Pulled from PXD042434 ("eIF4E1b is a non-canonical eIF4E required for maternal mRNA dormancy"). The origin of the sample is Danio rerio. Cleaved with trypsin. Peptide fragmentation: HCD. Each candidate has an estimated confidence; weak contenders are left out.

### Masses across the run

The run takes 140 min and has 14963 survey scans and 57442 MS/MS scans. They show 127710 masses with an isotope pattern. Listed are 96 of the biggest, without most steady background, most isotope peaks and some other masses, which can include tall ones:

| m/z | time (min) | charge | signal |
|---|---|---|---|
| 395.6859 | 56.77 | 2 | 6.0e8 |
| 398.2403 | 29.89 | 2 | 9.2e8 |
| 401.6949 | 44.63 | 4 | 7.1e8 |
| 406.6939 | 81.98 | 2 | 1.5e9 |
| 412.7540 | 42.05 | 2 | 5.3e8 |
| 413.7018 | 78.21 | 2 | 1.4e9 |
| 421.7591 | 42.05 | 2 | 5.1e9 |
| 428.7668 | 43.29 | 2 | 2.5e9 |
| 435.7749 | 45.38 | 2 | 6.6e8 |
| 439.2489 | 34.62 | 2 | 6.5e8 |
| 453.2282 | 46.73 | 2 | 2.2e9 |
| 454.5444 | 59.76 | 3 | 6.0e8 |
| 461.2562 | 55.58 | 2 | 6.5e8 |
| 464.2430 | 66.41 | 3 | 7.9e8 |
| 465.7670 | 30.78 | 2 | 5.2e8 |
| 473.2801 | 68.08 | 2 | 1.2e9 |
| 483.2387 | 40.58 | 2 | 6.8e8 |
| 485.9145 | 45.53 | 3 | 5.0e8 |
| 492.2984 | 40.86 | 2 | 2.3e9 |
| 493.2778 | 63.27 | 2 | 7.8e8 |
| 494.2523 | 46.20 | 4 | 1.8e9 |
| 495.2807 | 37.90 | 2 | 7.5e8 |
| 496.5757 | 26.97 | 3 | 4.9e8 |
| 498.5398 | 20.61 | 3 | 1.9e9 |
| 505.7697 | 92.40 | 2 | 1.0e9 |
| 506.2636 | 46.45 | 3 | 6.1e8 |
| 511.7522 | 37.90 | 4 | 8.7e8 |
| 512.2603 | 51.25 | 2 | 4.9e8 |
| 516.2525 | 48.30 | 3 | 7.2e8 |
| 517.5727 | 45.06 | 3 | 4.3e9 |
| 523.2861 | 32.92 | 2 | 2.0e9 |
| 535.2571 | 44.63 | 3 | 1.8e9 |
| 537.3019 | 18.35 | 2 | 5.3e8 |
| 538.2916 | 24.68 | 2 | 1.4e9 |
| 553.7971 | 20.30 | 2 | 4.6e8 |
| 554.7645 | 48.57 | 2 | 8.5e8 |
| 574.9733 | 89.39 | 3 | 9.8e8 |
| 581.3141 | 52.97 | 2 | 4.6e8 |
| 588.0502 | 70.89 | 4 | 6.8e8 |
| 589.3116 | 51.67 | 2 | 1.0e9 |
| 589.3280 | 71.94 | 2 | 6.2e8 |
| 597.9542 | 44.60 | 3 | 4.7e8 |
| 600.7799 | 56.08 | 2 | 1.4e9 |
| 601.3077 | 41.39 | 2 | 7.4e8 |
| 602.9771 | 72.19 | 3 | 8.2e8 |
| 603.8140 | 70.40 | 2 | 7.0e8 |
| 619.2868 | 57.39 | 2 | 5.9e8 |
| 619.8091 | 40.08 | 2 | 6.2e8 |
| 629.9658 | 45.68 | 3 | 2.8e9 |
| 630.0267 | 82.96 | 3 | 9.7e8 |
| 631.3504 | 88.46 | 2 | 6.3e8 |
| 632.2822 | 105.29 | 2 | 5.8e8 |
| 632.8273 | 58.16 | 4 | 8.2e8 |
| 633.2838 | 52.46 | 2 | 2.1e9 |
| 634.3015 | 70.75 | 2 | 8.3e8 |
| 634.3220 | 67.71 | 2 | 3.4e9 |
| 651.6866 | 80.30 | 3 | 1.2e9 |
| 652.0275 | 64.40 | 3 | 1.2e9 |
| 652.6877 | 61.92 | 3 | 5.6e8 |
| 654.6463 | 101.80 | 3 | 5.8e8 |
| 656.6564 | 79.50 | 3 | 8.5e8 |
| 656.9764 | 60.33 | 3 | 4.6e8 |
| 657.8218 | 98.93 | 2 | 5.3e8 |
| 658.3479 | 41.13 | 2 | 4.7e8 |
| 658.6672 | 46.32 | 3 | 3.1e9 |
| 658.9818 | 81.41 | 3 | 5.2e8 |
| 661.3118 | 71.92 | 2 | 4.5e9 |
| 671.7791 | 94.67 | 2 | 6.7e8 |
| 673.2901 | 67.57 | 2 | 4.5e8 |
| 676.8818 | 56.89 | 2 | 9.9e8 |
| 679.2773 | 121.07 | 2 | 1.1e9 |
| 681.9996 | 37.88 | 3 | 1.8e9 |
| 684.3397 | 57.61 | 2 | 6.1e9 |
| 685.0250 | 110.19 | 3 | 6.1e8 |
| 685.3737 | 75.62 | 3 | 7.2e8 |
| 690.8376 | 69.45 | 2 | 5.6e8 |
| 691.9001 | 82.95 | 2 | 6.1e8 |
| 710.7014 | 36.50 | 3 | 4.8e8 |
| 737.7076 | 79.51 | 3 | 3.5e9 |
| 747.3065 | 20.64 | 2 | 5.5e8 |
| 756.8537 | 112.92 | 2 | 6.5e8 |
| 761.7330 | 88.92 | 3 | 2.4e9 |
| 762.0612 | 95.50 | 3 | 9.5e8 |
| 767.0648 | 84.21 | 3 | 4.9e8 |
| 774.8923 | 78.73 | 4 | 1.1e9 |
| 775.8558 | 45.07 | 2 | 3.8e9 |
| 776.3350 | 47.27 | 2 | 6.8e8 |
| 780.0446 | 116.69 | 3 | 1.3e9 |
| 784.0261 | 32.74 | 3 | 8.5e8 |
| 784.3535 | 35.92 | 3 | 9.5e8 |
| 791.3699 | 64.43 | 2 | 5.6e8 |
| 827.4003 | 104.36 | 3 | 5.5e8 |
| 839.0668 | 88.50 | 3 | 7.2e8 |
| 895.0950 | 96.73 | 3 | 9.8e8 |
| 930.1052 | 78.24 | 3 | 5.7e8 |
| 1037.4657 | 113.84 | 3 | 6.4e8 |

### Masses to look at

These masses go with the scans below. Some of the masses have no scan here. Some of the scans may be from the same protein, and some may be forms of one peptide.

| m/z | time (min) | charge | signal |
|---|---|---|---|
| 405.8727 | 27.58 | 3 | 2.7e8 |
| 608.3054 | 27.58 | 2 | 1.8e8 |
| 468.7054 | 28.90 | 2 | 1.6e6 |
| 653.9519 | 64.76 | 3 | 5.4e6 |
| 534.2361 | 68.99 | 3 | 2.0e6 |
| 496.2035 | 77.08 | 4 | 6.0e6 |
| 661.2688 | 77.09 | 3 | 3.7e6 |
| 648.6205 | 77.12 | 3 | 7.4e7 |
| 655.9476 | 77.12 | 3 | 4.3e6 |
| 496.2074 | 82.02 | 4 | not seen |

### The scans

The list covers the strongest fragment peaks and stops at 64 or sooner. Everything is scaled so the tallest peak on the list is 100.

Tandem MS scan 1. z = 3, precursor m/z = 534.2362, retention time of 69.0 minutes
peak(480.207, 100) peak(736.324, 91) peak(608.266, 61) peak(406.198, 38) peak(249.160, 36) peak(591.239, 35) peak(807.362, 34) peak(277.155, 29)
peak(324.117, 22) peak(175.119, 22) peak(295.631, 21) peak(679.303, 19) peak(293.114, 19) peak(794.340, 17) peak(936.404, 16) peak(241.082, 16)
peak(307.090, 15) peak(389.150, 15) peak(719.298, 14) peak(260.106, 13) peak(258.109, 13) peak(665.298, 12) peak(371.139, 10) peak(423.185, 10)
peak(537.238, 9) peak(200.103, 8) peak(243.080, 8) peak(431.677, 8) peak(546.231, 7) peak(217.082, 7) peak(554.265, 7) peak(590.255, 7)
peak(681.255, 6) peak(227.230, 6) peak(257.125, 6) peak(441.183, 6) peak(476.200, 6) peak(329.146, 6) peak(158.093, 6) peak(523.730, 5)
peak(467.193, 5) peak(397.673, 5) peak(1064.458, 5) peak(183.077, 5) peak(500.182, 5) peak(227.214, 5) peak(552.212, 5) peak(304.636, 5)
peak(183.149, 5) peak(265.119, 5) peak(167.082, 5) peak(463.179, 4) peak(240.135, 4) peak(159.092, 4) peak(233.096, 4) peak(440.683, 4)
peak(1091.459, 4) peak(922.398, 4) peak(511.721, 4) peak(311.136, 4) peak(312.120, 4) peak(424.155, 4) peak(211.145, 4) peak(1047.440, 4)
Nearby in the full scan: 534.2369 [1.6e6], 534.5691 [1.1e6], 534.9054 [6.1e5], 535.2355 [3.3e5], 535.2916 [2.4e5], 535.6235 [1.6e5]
Peptide matches:
1. IYEMQEAGAQGVC[+45.9877]R [strong, 90%]
Source protein: Vitellogenin 1 (vtg1, Q1LWN2)
Peak labels:
158.093 → y1-NH3
175.119 → y1
200.103 → int(AQ)
249.160 → a2
257.125 → int(GAQ)
258.109 → int(QE)
260.106 → int(MQ)
265.119 → int(YE-CO)
277.155 → b2
293.114 → int(YE)
304.636 → y5^2
307.090 → y2-NH3
311.136 → int(QEA-H2O)
324.117 → y2
329.146 → int(QEA)
371.139 → int(EMQ-H2O)
389.150 → int(EMQ)
406.198 → b3
423.185 → y3
424.155 → int(YEM)
463.179 → y4-NH3
480.207 → y4
523.730 → y10-H2O^2
537.238 → b4
552.212 → int(YEMQ)
591.239 → y5-NH3
608.266 → y5
665.298 → b5
679.303 → y6
719.298 → y7-NH3
736.324 → y7
794.340 → b6
807.362 → y8
922.398 → b8
936.404 → y9
1047.440 → y10-NH3
1064.458 → y10

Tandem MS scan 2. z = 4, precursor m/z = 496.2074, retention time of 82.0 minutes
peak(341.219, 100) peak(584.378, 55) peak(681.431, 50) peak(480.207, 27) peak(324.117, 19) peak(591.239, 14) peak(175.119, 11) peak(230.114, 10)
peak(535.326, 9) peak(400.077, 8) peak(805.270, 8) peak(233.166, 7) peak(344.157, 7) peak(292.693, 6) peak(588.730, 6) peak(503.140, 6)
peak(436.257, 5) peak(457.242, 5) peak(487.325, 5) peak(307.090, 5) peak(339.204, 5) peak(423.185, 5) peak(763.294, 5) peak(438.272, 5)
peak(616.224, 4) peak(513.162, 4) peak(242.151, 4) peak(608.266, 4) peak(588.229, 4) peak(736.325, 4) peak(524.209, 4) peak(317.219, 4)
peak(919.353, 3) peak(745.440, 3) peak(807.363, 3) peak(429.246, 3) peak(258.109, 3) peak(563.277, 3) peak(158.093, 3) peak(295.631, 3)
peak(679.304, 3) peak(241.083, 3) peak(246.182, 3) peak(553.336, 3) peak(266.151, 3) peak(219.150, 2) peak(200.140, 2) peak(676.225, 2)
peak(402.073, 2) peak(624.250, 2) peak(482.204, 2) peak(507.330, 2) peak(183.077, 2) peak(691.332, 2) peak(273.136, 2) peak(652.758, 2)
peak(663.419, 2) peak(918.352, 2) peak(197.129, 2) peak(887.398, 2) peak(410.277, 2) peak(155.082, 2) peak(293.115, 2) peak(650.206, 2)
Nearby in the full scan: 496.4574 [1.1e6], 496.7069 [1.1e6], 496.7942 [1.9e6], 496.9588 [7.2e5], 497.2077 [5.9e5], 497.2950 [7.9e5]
Peptide matches:
1. TQNIYEMQEAGAQGVC[+45.9877]R with a potassium ion in place of a proton (+37.956 Da) (unlocalised) [weak, 40%]
2. something unlisted [weak, 60%]
Source protein: Vitellogenin 1 (vtg1, Q1LWN2), if the peptide is right
Peak labels:
158.093 → y1-NH3
175.119 → y1
230.114 → b2
258.109 → int(EAG)
307.090 → y2-NH3
324.117 → y2
344.157 → b3
423.185 → y3
429.246 → a4
457.242 → b4
480.207 → y4
591.239 → y5-NH3
608.266 → y5
679.304 → y6
736.325 → y7
763.294 → y13^2
807.363 → y8
918.352 → b7

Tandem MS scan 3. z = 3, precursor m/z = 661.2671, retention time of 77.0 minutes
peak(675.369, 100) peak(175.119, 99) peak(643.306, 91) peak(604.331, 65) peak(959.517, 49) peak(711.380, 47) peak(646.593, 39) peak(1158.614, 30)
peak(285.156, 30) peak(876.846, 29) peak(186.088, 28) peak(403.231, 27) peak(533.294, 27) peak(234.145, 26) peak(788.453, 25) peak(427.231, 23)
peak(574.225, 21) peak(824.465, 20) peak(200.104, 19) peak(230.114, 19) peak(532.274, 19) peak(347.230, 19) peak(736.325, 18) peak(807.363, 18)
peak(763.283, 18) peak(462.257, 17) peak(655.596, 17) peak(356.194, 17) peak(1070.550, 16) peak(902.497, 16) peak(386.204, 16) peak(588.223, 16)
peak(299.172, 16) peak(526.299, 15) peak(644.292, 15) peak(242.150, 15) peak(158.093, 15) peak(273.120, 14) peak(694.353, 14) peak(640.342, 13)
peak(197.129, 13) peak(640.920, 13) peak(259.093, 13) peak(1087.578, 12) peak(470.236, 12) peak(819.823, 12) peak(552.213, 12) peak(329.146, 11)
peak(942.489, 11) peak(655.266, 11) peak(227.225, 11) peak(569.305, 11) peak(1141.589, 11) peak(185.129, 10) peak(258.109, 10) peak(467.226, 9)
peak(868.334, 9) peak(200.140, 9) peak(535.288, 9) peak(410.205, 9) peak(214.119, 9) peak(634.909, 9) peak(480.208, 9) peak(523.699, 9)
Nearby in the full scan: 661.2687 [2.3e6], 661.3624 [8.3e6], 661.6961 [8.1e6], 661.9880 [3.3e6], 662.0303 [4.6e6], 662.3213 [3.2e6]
Peptide matches:
1. TQNIYEMQEAGAQGVC[+45.9877]R with a calcium ion in place of two protons (+37.947 Da); the site is not settled [weak, 40%]
2. something unlisted [weak, 60%]
Source protein: Vitellogenin 1 (vtg1, Q1LWN2), if the peptide is right
Peak labels:
158.093 → y1-NH3
175.119 → y1
230.114 → b2
480.208 → y4
655.266 → prec-H2O^3
655.596 → prec-NH3^3
736.325 → y7
763.283 → y13^2
807.363 → y8
819.823 → y14^2
868.334 → y15-NH3^2
876.846 → y15^2

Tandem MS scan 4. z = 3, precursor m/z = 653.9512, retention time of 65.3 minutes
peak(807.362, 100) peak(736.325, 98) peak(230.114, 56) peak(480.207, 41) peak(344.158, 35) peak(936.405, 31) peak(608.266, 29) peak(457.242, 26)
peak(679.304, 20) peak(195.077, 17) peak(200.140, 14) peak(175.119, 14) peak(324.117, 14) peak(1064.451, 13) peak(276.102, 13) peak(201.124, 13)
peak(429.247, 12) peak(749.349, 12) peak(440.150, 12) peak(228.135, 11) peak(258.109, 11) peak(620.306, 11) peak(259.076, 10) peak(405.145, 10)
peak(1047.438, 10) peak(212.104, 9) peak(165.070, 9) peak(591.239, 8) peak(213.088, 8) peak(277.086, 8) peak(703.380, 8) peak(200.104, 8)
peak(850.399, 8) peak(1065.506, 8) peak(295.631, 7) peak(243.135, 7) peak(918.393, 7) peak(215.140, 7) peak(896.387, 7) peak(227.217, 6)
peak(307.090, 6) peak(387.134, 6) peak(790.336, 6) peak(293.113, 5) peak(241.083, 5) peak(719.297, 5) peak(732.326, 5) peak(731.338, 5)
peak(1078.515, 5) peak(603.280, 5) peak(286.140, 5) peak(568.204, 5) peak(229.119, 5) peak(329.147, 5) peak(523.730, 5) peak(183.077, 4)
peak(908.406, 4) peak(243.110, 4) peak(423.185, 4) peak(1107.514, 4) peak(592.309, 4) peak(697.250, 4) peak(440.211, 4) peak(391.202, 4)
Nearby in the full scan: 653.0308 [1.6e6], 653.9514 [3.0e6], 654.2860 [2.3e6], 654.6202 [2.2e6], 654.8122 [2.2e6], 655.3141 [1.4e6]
Relative to scan 1, this peptide measures about 359.14 Da heavier. Recurring here: scan 1's y2, y3, y4, y5, y6, y7, y8 and y9. Moved by the same mass: that scan's b4 to 896.387 (b7 here).
Peptide matches:
1. TQNIYEM[+15.9949]QEAGAQGVC[+45.9877]R [strong, 90%]
Source protein: Vitellogenin 1 (vtg1, Q1LWN2)
Peak labels:
175.119 → y1
200.104 → int(AQ)
200.140 → int(NI-CO)
212.104 → b2-H2O
213.088 → b2-NH3
228.135 → int(NI)
230.114 → b2
243.110 → int(QN)
258.109 → int(QE)
259.076 → int(EM[+15.9949]-H2O)
276.102 → int(M[+15.9949]Q)
277.086 → int(EM[+15.9949])
293.113 → int(YE)
307.090 → y2-NH3
324.117 → y2
329.147 → int(QEA)
344.158 → b3
387.134 → int(EM[+15.9949]Q-H2O)
391.202 → int(NIY)
405.145 → int(EM[+15.9949]Q)
423.185 → y3
429.247 → a4
440.150 → int(YEM[+15.9949])
440.211 → b4-NH3
457.242 → b4
480.207 → y4
523.730 → y10-H2O^2
591.239 → y5-NH3
592.309 → a5
603.280 → b5-NH3
608.266 → y5
620.306 → b5
679.304 → y6
719.297 → y7-NH3
731.338 → b6-H2O
732.326 → b6-NH3
736.325 → y7
749.349 → b6
790.336 → y8-NH3
807.362 → y8
896.387 → b7
918.393 → y9-H2O
936.405 → y9
1047.438 → y10-NH3

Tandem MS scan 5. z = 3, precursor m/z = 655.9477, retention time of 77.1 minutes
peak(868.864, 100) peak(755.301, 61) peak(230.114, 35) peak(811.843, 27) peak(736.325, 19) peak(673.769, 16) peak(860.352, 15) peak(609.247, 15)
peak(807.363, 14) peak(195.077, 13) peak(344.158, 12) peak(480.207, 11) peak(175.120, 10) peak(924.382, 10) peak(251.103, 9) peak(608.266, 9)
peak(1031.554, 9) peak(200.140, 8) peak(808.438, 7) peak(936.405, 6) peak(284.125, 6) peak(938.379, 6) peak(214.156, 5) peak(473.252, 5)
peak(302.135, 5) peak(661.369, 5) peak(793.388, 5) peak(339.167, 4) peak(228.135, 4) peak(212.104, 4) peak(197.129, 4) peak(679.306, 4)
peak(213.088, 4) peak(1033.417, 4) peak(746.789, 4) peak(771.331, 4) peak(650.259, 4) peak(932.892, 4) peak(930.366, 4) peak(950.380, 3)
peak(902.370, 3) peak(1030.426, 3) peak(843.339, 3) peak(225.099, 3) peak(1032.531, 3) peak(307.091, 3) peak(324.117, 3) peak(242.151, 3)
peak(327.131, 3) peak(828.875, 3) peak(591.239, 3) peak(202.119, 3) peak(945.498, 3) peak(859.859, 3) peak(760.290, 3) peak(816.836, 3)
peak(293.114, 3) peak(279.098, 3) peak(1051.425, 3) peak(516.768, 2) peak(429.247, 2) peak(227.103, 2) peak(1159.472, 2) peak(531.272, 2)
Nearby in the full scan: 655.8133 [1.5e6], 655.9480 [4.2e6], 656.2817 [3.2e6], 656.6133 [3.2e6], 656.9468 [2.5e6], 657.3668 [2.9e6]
Peptide matches:
1. TQNIYEMQEAGAQGVC[+45.9877]R plus a sodium ion in place of a proton (+21.982 Da), site not determined [weak, 40%]
2. something unlisted [weak, 60%]
Source protein: Vitellogenin 1 (vtg1, Q1LWN2), if the peptide is right
Peak labels:
175.120 → y1
200.140 → int(NI-CO)
202.119 → a2
212.104 → b2-H2O
213.088 → b2-NH3
228.135 → int(NI)
230.114 → b2
307.091 → y2-NH3
324.117 → y2
327.131 → b3-NH3
344.158 → b3
480.207 → y4
591.239 → y5-NH3
608.266 → y5
673.769 → y12^2
679.306 → y6
736.325 → y7
746.789 → y13-NH3^2
755.301 → y13^2
771.331 → b6
807.363 → y8
811.843 → y14^2
859.859 → y15-H2O^2
860.352 → y15-NH3^2
868.864 → y15^2
902.370 → b7
924.382 → y16-NH3^2
932.892 → y16^2
936.405 → y9
1030.426 → b8
1159.472 → b9

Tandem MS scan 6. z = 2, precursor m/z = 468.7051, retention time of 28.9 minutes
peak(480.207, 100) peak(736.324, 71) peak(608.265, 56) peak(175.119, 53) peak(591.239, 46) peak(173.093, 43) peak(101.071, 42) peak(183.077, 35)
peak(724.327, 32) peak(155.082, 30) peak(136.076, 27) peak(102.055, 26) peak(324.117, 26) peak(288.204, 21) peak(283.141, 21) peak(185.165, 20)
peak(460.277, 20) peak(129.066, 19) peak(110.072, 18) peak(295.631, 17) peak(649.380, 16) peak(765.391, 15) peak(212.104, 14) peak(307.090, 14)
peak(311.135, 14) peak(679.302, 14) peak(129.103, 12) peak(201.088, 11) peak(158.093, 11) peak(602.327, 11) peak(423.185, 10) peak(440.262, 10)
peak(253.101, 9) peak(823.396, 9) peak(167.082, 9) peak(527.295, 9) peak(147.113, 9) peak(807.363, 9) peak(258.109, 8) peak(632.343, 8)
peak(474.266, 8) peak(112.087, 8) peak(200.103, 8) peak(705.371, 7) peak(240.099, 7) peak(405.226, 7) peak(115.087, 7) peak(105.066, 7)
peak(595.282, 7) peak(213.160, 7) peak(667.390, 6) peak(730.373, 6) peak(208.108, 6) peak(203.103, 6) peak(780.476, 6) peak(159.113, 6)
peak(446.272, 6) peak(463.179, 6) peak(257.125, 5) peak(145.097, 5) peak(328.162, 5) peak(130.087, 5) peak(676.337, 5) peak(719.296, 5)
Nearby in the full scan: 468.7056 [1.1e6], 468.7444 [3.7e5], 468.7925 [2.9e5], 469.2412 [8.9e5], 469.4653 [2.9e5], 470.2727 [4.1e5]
Compared with scan 1, this peptide measures about 664.29 Da lighter. Shared peaks include that scan's y1, y2, y3, y4, y5, y6, y7 and y8. Shifted by that mass: scan 1's b8 to 258.109 (b3 here).
Peptide matches:
1. EAGAQGVC[+45.9877]R [strong, 90%]
Source protein: Vitellogenin 1 (vtg1, Q1LWN2)
Peak labels:
101.071 → Q immonium
102.055 → a1
112.087 → R-NH3 immonium
129.066 → int(AG)
158.093 → y1-NH3
173.093 → a2
175.119 → y1
183.077 → b2-H2O
200.103 → int(AQ)
201.088 → b2
240.099 → b3-H2O
257.125 → int(GAQ)
258.109 → b3
307.090 → y2-NH3
311.135 → b4-H2O
324.117 → y2
328.162 → int(AGAQ)
423.185 → y3
463.179 → y4-NH3
480.207 → y4
591.239 → y5-NH3
595.282 → b7-H2O
608.265 → y5
679.302 → y6
719.296 → y7-NH3
736.324 → y7
807.363 → y8

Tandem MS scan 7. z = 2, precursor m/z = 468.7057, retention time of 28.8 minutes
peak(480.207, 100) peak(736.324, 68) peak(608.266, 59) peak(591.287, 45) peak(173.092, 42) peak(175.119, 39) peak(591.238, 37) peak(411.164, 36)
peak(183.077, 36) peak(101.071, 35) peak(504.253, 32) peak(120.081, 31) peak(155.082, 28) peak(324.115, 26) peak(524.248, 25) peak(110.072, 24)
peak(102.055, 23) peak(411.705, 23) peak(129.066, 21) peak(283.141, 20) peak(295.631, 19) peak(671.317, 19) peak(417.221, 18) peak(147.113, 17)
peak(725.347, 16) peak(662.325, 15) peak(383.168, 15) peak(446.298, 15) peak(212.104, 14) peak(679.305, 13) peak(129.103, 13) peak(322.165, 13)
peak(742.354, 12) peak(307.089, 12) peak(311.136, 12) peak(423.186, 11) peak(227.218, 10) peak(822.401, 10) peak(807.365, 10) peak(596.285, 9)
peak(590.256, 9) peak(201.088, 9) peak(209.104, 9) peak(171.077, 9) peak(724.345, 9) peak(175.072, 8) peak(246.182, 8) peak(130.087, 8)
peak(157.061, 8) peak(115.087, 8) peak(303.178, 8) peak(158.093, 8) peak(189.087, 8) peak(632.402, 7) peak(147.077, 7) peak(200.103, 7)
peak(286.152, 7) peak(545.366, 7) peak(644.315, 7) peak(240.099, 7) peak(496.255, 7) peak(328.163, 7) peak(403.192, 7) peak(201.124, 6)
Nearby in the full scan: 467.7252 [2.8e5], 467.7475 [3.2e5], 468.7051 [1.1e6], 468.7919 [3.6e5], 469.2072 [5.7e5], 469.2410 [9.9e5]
The same precursor as scan 6 and at about the same time. Recurring here: scan 6's y1, y2, y3, y4, y5, y6, y7 and y8.
Peptide matches:
1. EAGAQGVC[+45.9877]R [strong, 90%]
Source protein: Vitellogenin 1 (vtg1, Q1LWN2)
Peak labels:
101.071 → Q immonium
102.055 → a1
129.066 → int(AG)
158.093 → y1-NH3
173.092 → a2
175.119 → y1
183.077 → b2-H2O
200.103 → int(AQ)
201.088 → b2
240.099 → b3-H2O
307.089 → y2-NH3
311.136 → b4-H2O
324.115 → y2
328.163 → int(AGAQ)
423.186 → y3
480.207 → y4
591.238 → y5-NH3
608.266 → y5
679.305 → y6
736.324 → y7
807.365 → y8

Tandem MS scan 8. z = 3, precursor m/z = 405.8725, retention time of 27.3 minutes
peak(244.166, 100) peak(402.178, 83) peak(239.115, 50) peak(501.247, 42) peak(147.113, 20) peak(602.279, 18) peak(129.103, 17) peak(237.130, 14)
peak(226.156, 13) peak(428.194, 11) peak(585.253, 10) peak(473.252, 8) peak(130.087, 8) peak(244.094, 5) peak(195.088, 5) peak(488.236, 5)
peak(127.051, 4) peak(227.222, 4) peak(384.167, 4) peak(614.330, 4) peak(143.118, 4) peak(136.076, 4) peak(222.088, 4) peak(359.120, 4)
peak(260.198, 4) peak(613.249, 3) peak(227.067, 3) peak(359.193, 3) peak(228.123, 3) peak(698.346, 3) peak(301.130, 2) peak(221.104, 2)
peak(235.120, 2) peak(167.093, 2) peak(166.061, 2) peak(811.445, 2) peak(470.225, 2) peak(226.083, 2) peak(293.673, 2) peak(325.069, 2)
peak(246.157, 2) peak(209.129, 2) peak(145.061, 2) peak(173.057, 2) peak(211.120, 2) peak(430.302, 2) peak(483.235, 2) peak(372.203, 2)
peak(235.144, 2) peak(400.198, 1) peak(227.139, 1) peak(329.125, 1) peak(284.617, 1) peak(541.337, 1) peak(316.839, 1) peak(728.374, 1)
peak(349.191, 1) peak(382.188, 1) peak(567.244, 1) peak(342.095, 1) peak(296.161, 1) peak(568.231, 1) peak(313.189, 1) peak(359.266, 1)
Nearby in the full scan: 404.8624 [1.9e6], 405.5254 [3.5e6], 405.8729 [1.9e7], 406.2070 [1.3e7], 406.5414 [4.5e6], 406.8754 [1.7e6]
Peptide matches:
1. THYVINEDPK [very strong, 99%]
Source protein: Vitellogenin 1 (vtg1, Q1LWN2)
Peak labels:
129.103 → y1-H2O
130.087 → y1-NH3
136.076 → Y immonium
147.113 → y1
211.120 → a2
221.104 → b2-H2O
226.083 → int(NE-H2O)
226.156 → y2-H2O
227.139 → y2-NH3
239.115 → b2
244.094 → int(NE)
244.166 → y2
301.130 → int(HY)
359.120 → int(NED)
359.193 → y3
384.167 → b3-H2O
400.198 → prec-NH3^3
402.178 → b3
470.225 → y4-H2O
473.252 → a4
483.235 → b4-H2O
488.236 → y4
501.247 → b4
585.253 → y5-NH3
602.279 → y5
614.330 → b5
728.374 → b6

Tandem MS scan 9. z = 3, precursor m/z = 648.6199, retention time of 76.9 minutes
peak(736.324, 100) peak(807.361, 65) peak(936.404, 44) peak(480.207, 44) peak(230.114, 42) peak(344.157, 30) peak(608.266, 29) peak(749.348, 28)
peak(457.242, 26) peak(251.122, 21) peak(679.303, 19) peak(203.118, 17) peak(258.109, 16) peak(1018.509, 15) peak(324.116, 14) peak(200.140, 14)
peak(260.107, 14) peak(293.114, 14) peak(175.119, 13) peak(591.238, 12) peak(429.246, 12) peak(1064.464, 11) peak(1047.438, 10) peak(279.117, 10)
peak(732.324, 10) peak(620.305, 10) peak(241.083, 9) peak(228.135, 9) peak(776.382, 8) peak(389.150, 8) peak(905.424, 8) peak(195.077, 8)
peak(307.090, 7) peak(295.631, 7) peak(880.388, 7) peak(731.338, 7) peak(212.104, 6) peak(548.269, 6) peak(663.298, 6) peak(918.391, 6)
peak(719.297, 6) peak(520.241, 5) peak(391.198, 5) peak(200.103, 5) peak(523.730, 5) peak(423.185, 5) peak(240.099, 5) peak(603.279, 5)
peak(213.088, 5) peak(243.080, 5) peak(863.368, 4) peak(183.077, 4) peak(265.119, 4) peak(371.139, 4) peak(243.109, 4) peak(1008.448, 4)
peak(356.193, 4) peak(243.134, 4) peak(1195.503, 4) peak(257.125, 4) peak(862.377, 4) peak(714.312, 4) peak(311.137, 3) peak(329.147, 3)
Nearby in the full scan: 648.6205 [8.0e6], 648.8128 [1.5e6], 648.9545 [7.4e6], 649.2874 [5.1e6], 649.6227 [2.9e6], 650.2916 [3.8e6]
Compared with scan 4, this peptide measures about 15.99 Da lighter. Recurring here: that scan's y2, y3, y4, y5, y6, y7, y8 and y9. Shifted by that mass: that scan's b7 to 880.388.
Peptide matches:
1. TQNIYEMQEAGAQGVC[+45.9877]R [strong, 90%]
Source protein: Vitellogenin 1 (vtg1, Q1LWN2)
Peak labels:
175.119 → y1
200.103 → int(AQ)
200.140 → int(NI-CO)
212.104 → b2-H2O
213.088 → b2-NH3
228.135 → int(NI)
230.114 → b2
240.099 → int(QE-H2O)
243.109 → int(QN)
257.125 → int(GAQ)
258.109 → int(QE)
260.107 → int(MQ)
265.119 → int(YE-CO)
293.114 → int(YE)
307.090 → y2-NH3
311.137 → int(QEA-H2O)
324.116 → y2
329.147 → int(QEA)
344.157 → b3
356.193 → int(QNI)
371.139 → int(EMQ-H2O)
389.150 → int(EMQ)
391.198 → int(NIY)
423.185 → y3
429.246 → a4
457.242 → b4
480.207 → y4
520.241 → int(NIYE)
523.730 → y10-H2O^2
591.238 → y5-NH3
603.279 → b5-NH3
608.266 → y5
620.305 → b5
679.303 → y6
719.297 → y7-NH3
731.338 → b6-H2O
732.324 → b6-NH3
736.324 → y7
749.348 → b6
807.361 → y8
862.377 → b7-H2O
863.368 → b7-NH3
880.388 → b7
918.391 → y9-H2O
936.404 → y9
1008.448 → b8
1047.438 → y10-NH3
1064.464 → y10
1195.503 → y11
Apparently also in the isolation window: FMLELDGTENK/2 at m/z 648.81, with b2 279.117, y5 548.269, y6 663.298, y7 776.382, y8 905.424, y9 1018.509

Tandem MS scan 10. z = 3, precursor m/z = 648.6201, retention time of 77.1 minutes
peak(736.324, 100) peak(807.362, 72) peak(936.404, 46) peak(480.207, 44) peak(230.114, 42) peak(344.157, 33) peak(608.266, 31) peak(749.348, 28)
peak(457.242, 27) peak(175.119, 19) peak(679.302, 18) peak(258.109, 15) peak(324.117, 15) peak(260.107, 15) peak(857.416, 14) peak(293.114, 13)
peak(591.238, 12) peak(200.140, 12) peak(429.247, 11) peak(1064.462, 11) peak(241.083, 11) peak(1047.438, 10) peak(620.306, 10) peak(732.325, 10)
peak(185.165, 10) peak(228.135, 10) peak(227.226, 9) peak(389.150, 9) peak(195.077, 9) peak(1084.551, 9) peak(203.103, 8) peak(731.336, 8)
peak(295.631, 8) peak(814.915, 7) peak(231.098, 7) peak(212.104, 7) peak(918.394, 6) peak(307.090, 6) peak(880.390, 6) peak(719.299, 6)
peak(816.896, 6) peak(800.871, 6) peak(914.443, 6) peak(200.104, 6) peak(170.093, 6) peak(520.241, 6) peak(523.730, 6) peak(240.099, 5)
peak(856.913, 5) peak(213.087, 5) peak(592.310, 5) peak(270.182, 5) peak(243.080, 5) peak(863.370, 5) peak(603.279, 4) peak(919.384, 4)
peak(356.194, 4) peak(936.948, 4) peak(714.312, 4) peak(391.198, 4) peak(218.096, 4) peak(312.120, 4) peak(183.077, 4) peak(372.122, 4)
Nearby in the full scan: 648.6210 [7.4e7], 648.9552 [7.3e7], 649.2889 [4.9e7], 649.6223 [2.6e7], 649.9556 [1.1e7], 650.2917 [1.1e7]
Same precursor as scan 9 and at about the same time. Recurring here: that scan's y2, y4, y5, y6, y7, y8, y9 and y10.
Peptide matches:
1. TQNIYEMQEAGAQGVC[+45.9877]R [strong, 90%]
Source protein: Vitellogenin 1 (vtg1, Q1LWN2)
Peak labels:
175.119 → y1
200.104 → int(AQ)
200.140 → int(NI-CO)
212.104 → b2-H2O
213.087 → b2-NH3
228.135 → int(NI)
230.114 → b2
240.099 → int(QE-H2O)
258.109 → int(QE)
260.107 → int(MQ)
293.114 → int(YE)
307.090 → y2-NH3
324.117 → y2
344.157 → b3
356.194 → int(QNI)
389.150 → int(EMQ)
391.198 → int(NIY)
429.247 → a4
457.242 → b4
480.207 → y4
520.241 → int(NIYE)
523.730 → y10-H2O^2
591.238 → y5-NH3
592.310 → a5
603.279 → b5-NH3
608.266 → y5
620.306 → b5
679.302 → y6
719.299 → y7-NH3
731.336 → b6-H2O
732.325 → b6-NH3
736.324 → y7
749.348 → b6
807.362 → y8
863.370 → b7-NH3
880.390 → b7
918.394 → y9-H2O
919.384 → y9-NH3
936.404 → y9
1047.438 → y10-NH3
1064.462 → y10

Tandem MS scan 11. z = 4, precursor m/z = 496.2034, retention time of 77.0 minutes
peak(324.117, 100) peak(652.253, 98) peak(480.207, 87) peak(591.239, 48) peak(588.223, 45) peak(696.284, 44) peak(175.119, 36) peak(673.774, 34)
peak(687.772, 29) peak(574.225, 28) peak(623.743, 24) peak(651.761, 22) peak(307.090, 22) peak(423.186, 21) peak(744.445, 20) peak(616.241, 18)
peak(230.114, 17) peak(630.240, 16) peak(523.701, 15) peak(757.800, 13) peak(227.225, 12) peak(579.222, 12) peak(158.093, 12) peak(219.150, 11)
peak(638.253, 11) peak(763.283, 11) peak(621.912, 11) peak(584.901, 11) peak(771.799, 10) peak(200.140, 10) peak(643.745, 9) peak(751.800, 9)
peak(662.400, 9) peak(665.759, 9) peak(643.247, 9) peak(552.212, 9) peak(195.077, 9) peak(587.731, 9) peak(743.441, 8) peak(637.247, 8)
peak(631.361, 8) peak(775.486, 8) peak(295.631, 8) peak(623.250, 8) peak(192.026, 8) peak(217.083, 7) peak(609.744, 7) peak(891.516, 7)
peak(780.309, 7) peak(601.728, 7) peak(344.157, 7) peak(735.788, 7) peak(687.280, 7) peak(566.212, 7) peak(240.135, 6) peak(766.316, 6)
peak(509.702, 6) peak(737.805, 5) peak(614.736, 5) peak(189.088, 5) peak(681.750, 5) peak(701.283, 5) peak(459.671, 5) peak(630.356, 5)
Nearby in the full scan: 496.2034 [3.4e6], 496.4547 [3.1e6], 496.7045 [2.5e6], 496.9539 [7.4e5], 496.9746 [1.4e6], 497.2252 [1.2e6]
Peptide matches:
1. TQNIYEMQEAGAQGVC[+45.9877]R with a calcium ion in place of two protons (+37.947 Da) (unlocalised) [weak, 40%]
2. something unlisted [weak, 60%]
Source protein: Vitellogenin 1 (vtg1, Q1LWN2), if the peptide is right
Peak labels:
158.093 → y1-NH3
175.119 → y1
230.114 → b2
307.090 → y2-NH3
324.117 → y2
344.157 → b3
423.186 → y3
480.207 → y4
591.239 → y5-NH3
681.750 → y12^2
763.283 → y13^2

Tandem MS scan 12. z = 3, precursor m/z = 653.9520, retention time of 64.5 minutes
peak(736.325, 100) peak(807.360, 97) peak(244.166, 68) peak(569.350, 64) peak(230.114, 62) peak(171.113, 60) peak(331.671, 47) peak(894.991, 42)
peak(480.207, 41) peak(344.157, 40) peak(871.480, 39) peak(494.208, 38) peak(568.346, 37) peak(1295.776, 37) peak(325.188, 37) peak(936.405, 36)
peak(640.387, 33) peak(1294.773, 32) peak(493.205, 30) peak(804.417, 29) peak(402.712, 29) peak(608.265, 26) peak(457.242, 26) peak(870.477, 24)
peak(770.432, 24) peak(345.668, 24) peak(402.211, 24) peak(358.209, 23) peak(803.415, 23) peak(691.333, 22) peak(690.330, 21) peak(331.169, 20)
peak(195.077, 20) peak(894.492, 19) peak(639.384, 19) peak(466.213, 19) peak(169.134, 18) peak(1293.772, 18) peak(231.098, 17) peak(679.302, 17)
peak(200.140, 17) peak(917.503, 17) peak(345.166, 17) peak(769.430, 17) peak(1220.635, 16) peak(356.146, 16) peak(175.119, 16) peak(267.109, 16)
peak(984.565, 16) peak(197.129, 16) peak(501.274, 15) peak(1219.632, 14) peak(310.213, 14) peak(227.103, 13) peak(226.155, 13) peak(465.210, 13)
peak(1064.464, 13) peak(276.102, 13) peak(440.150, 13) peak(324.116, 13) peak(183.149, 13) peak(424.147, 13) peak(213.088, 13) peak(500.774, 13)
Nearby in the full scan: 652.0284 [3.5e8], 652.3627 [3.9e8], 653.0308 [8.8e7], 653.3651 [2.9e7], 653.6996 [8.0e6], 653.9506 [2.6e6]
The same precursor as scan 4. The peaks in common include scan 4's y1, y2, y4, y5, y6, y7, y8 and y9.
Peptide matches:
1. TQNIYEM[+15.9949]QEAGAQGVC[+45.9877]R [strong, 90%]
Source protein: Vitellogenin 1 (vtg1, Q1LWN2)
Peak labels:
175.119 → y1
213.088 → b2-NH3
230.114 → b2
324.116 → y2
344.157 → b3
440.150 → int(YEM[+15.9949])
457.242 → b4
480.207 → y4
608.265 → y5
679.302 → y6
736.325 → y7
807.360 → y8
936.405 → y9
1064.464 → y10

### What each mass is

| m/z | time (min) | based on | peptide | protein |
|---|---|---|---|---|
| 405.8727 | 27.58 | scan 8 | THYVINEDPK | vtg1 |
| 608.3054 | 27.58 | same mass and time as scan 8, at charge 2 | THYVINEDPK | vtg1 |
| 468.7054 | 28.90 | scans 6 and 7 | EAGAQGVC[+45.9877]R | vtg1 |
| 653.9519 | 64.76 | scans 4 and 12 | TQNIYEM[+15.9949]QEAGAQGVC[+45.9877]R | vtg1 |
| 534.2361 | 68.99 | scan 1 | IYEMQEAGAQGVC[+45.9877]R | vtg1 |
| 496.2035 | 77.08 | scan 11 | TQNIYEMQEAGAQGVC[+45.9877]R plus a calcium ion in place of two protons (+37.947 Da), site not determined (only a guess) | vtg1, if the peptide is right |
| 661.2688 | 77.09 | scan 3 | TQNIYEMQEAGAQGVC[+45.9877]R with a calcium ion in place of two protons (+37.947 Da) (unlocalised) (only a guess) | vtg1, if the peptide is right |
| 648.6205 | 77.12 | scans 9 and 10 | TQNIYEMQEAGAQGVC[+45.9877]R | vtg1 |
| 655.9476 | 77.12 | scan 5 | TQNIYEMQEAGAQGVC[+45.9877]R, carrying a sodium ion in place of a proton (+21.982 Da) at an undetermined site (only a guess) | vtg1, if the peptide is right |
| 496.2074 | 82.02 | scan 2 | TQNIYEMQEAGAQGVC[+45.9877]R, carrying a potassium ion in place of a proton (+37.956 Da) at an undetermined site (only a guess) | vtg1, if the peptide is right |

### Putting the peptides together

- Scans 1, 4, 6, 7, 8, 9, 10 and 12: 4 peptides of Vitellogenin 1 (vtg1, Q1LWN2). These scans cover residues 147-173 of its 1362 residues. Scans 2, 3, 5 and 11 may belong here too.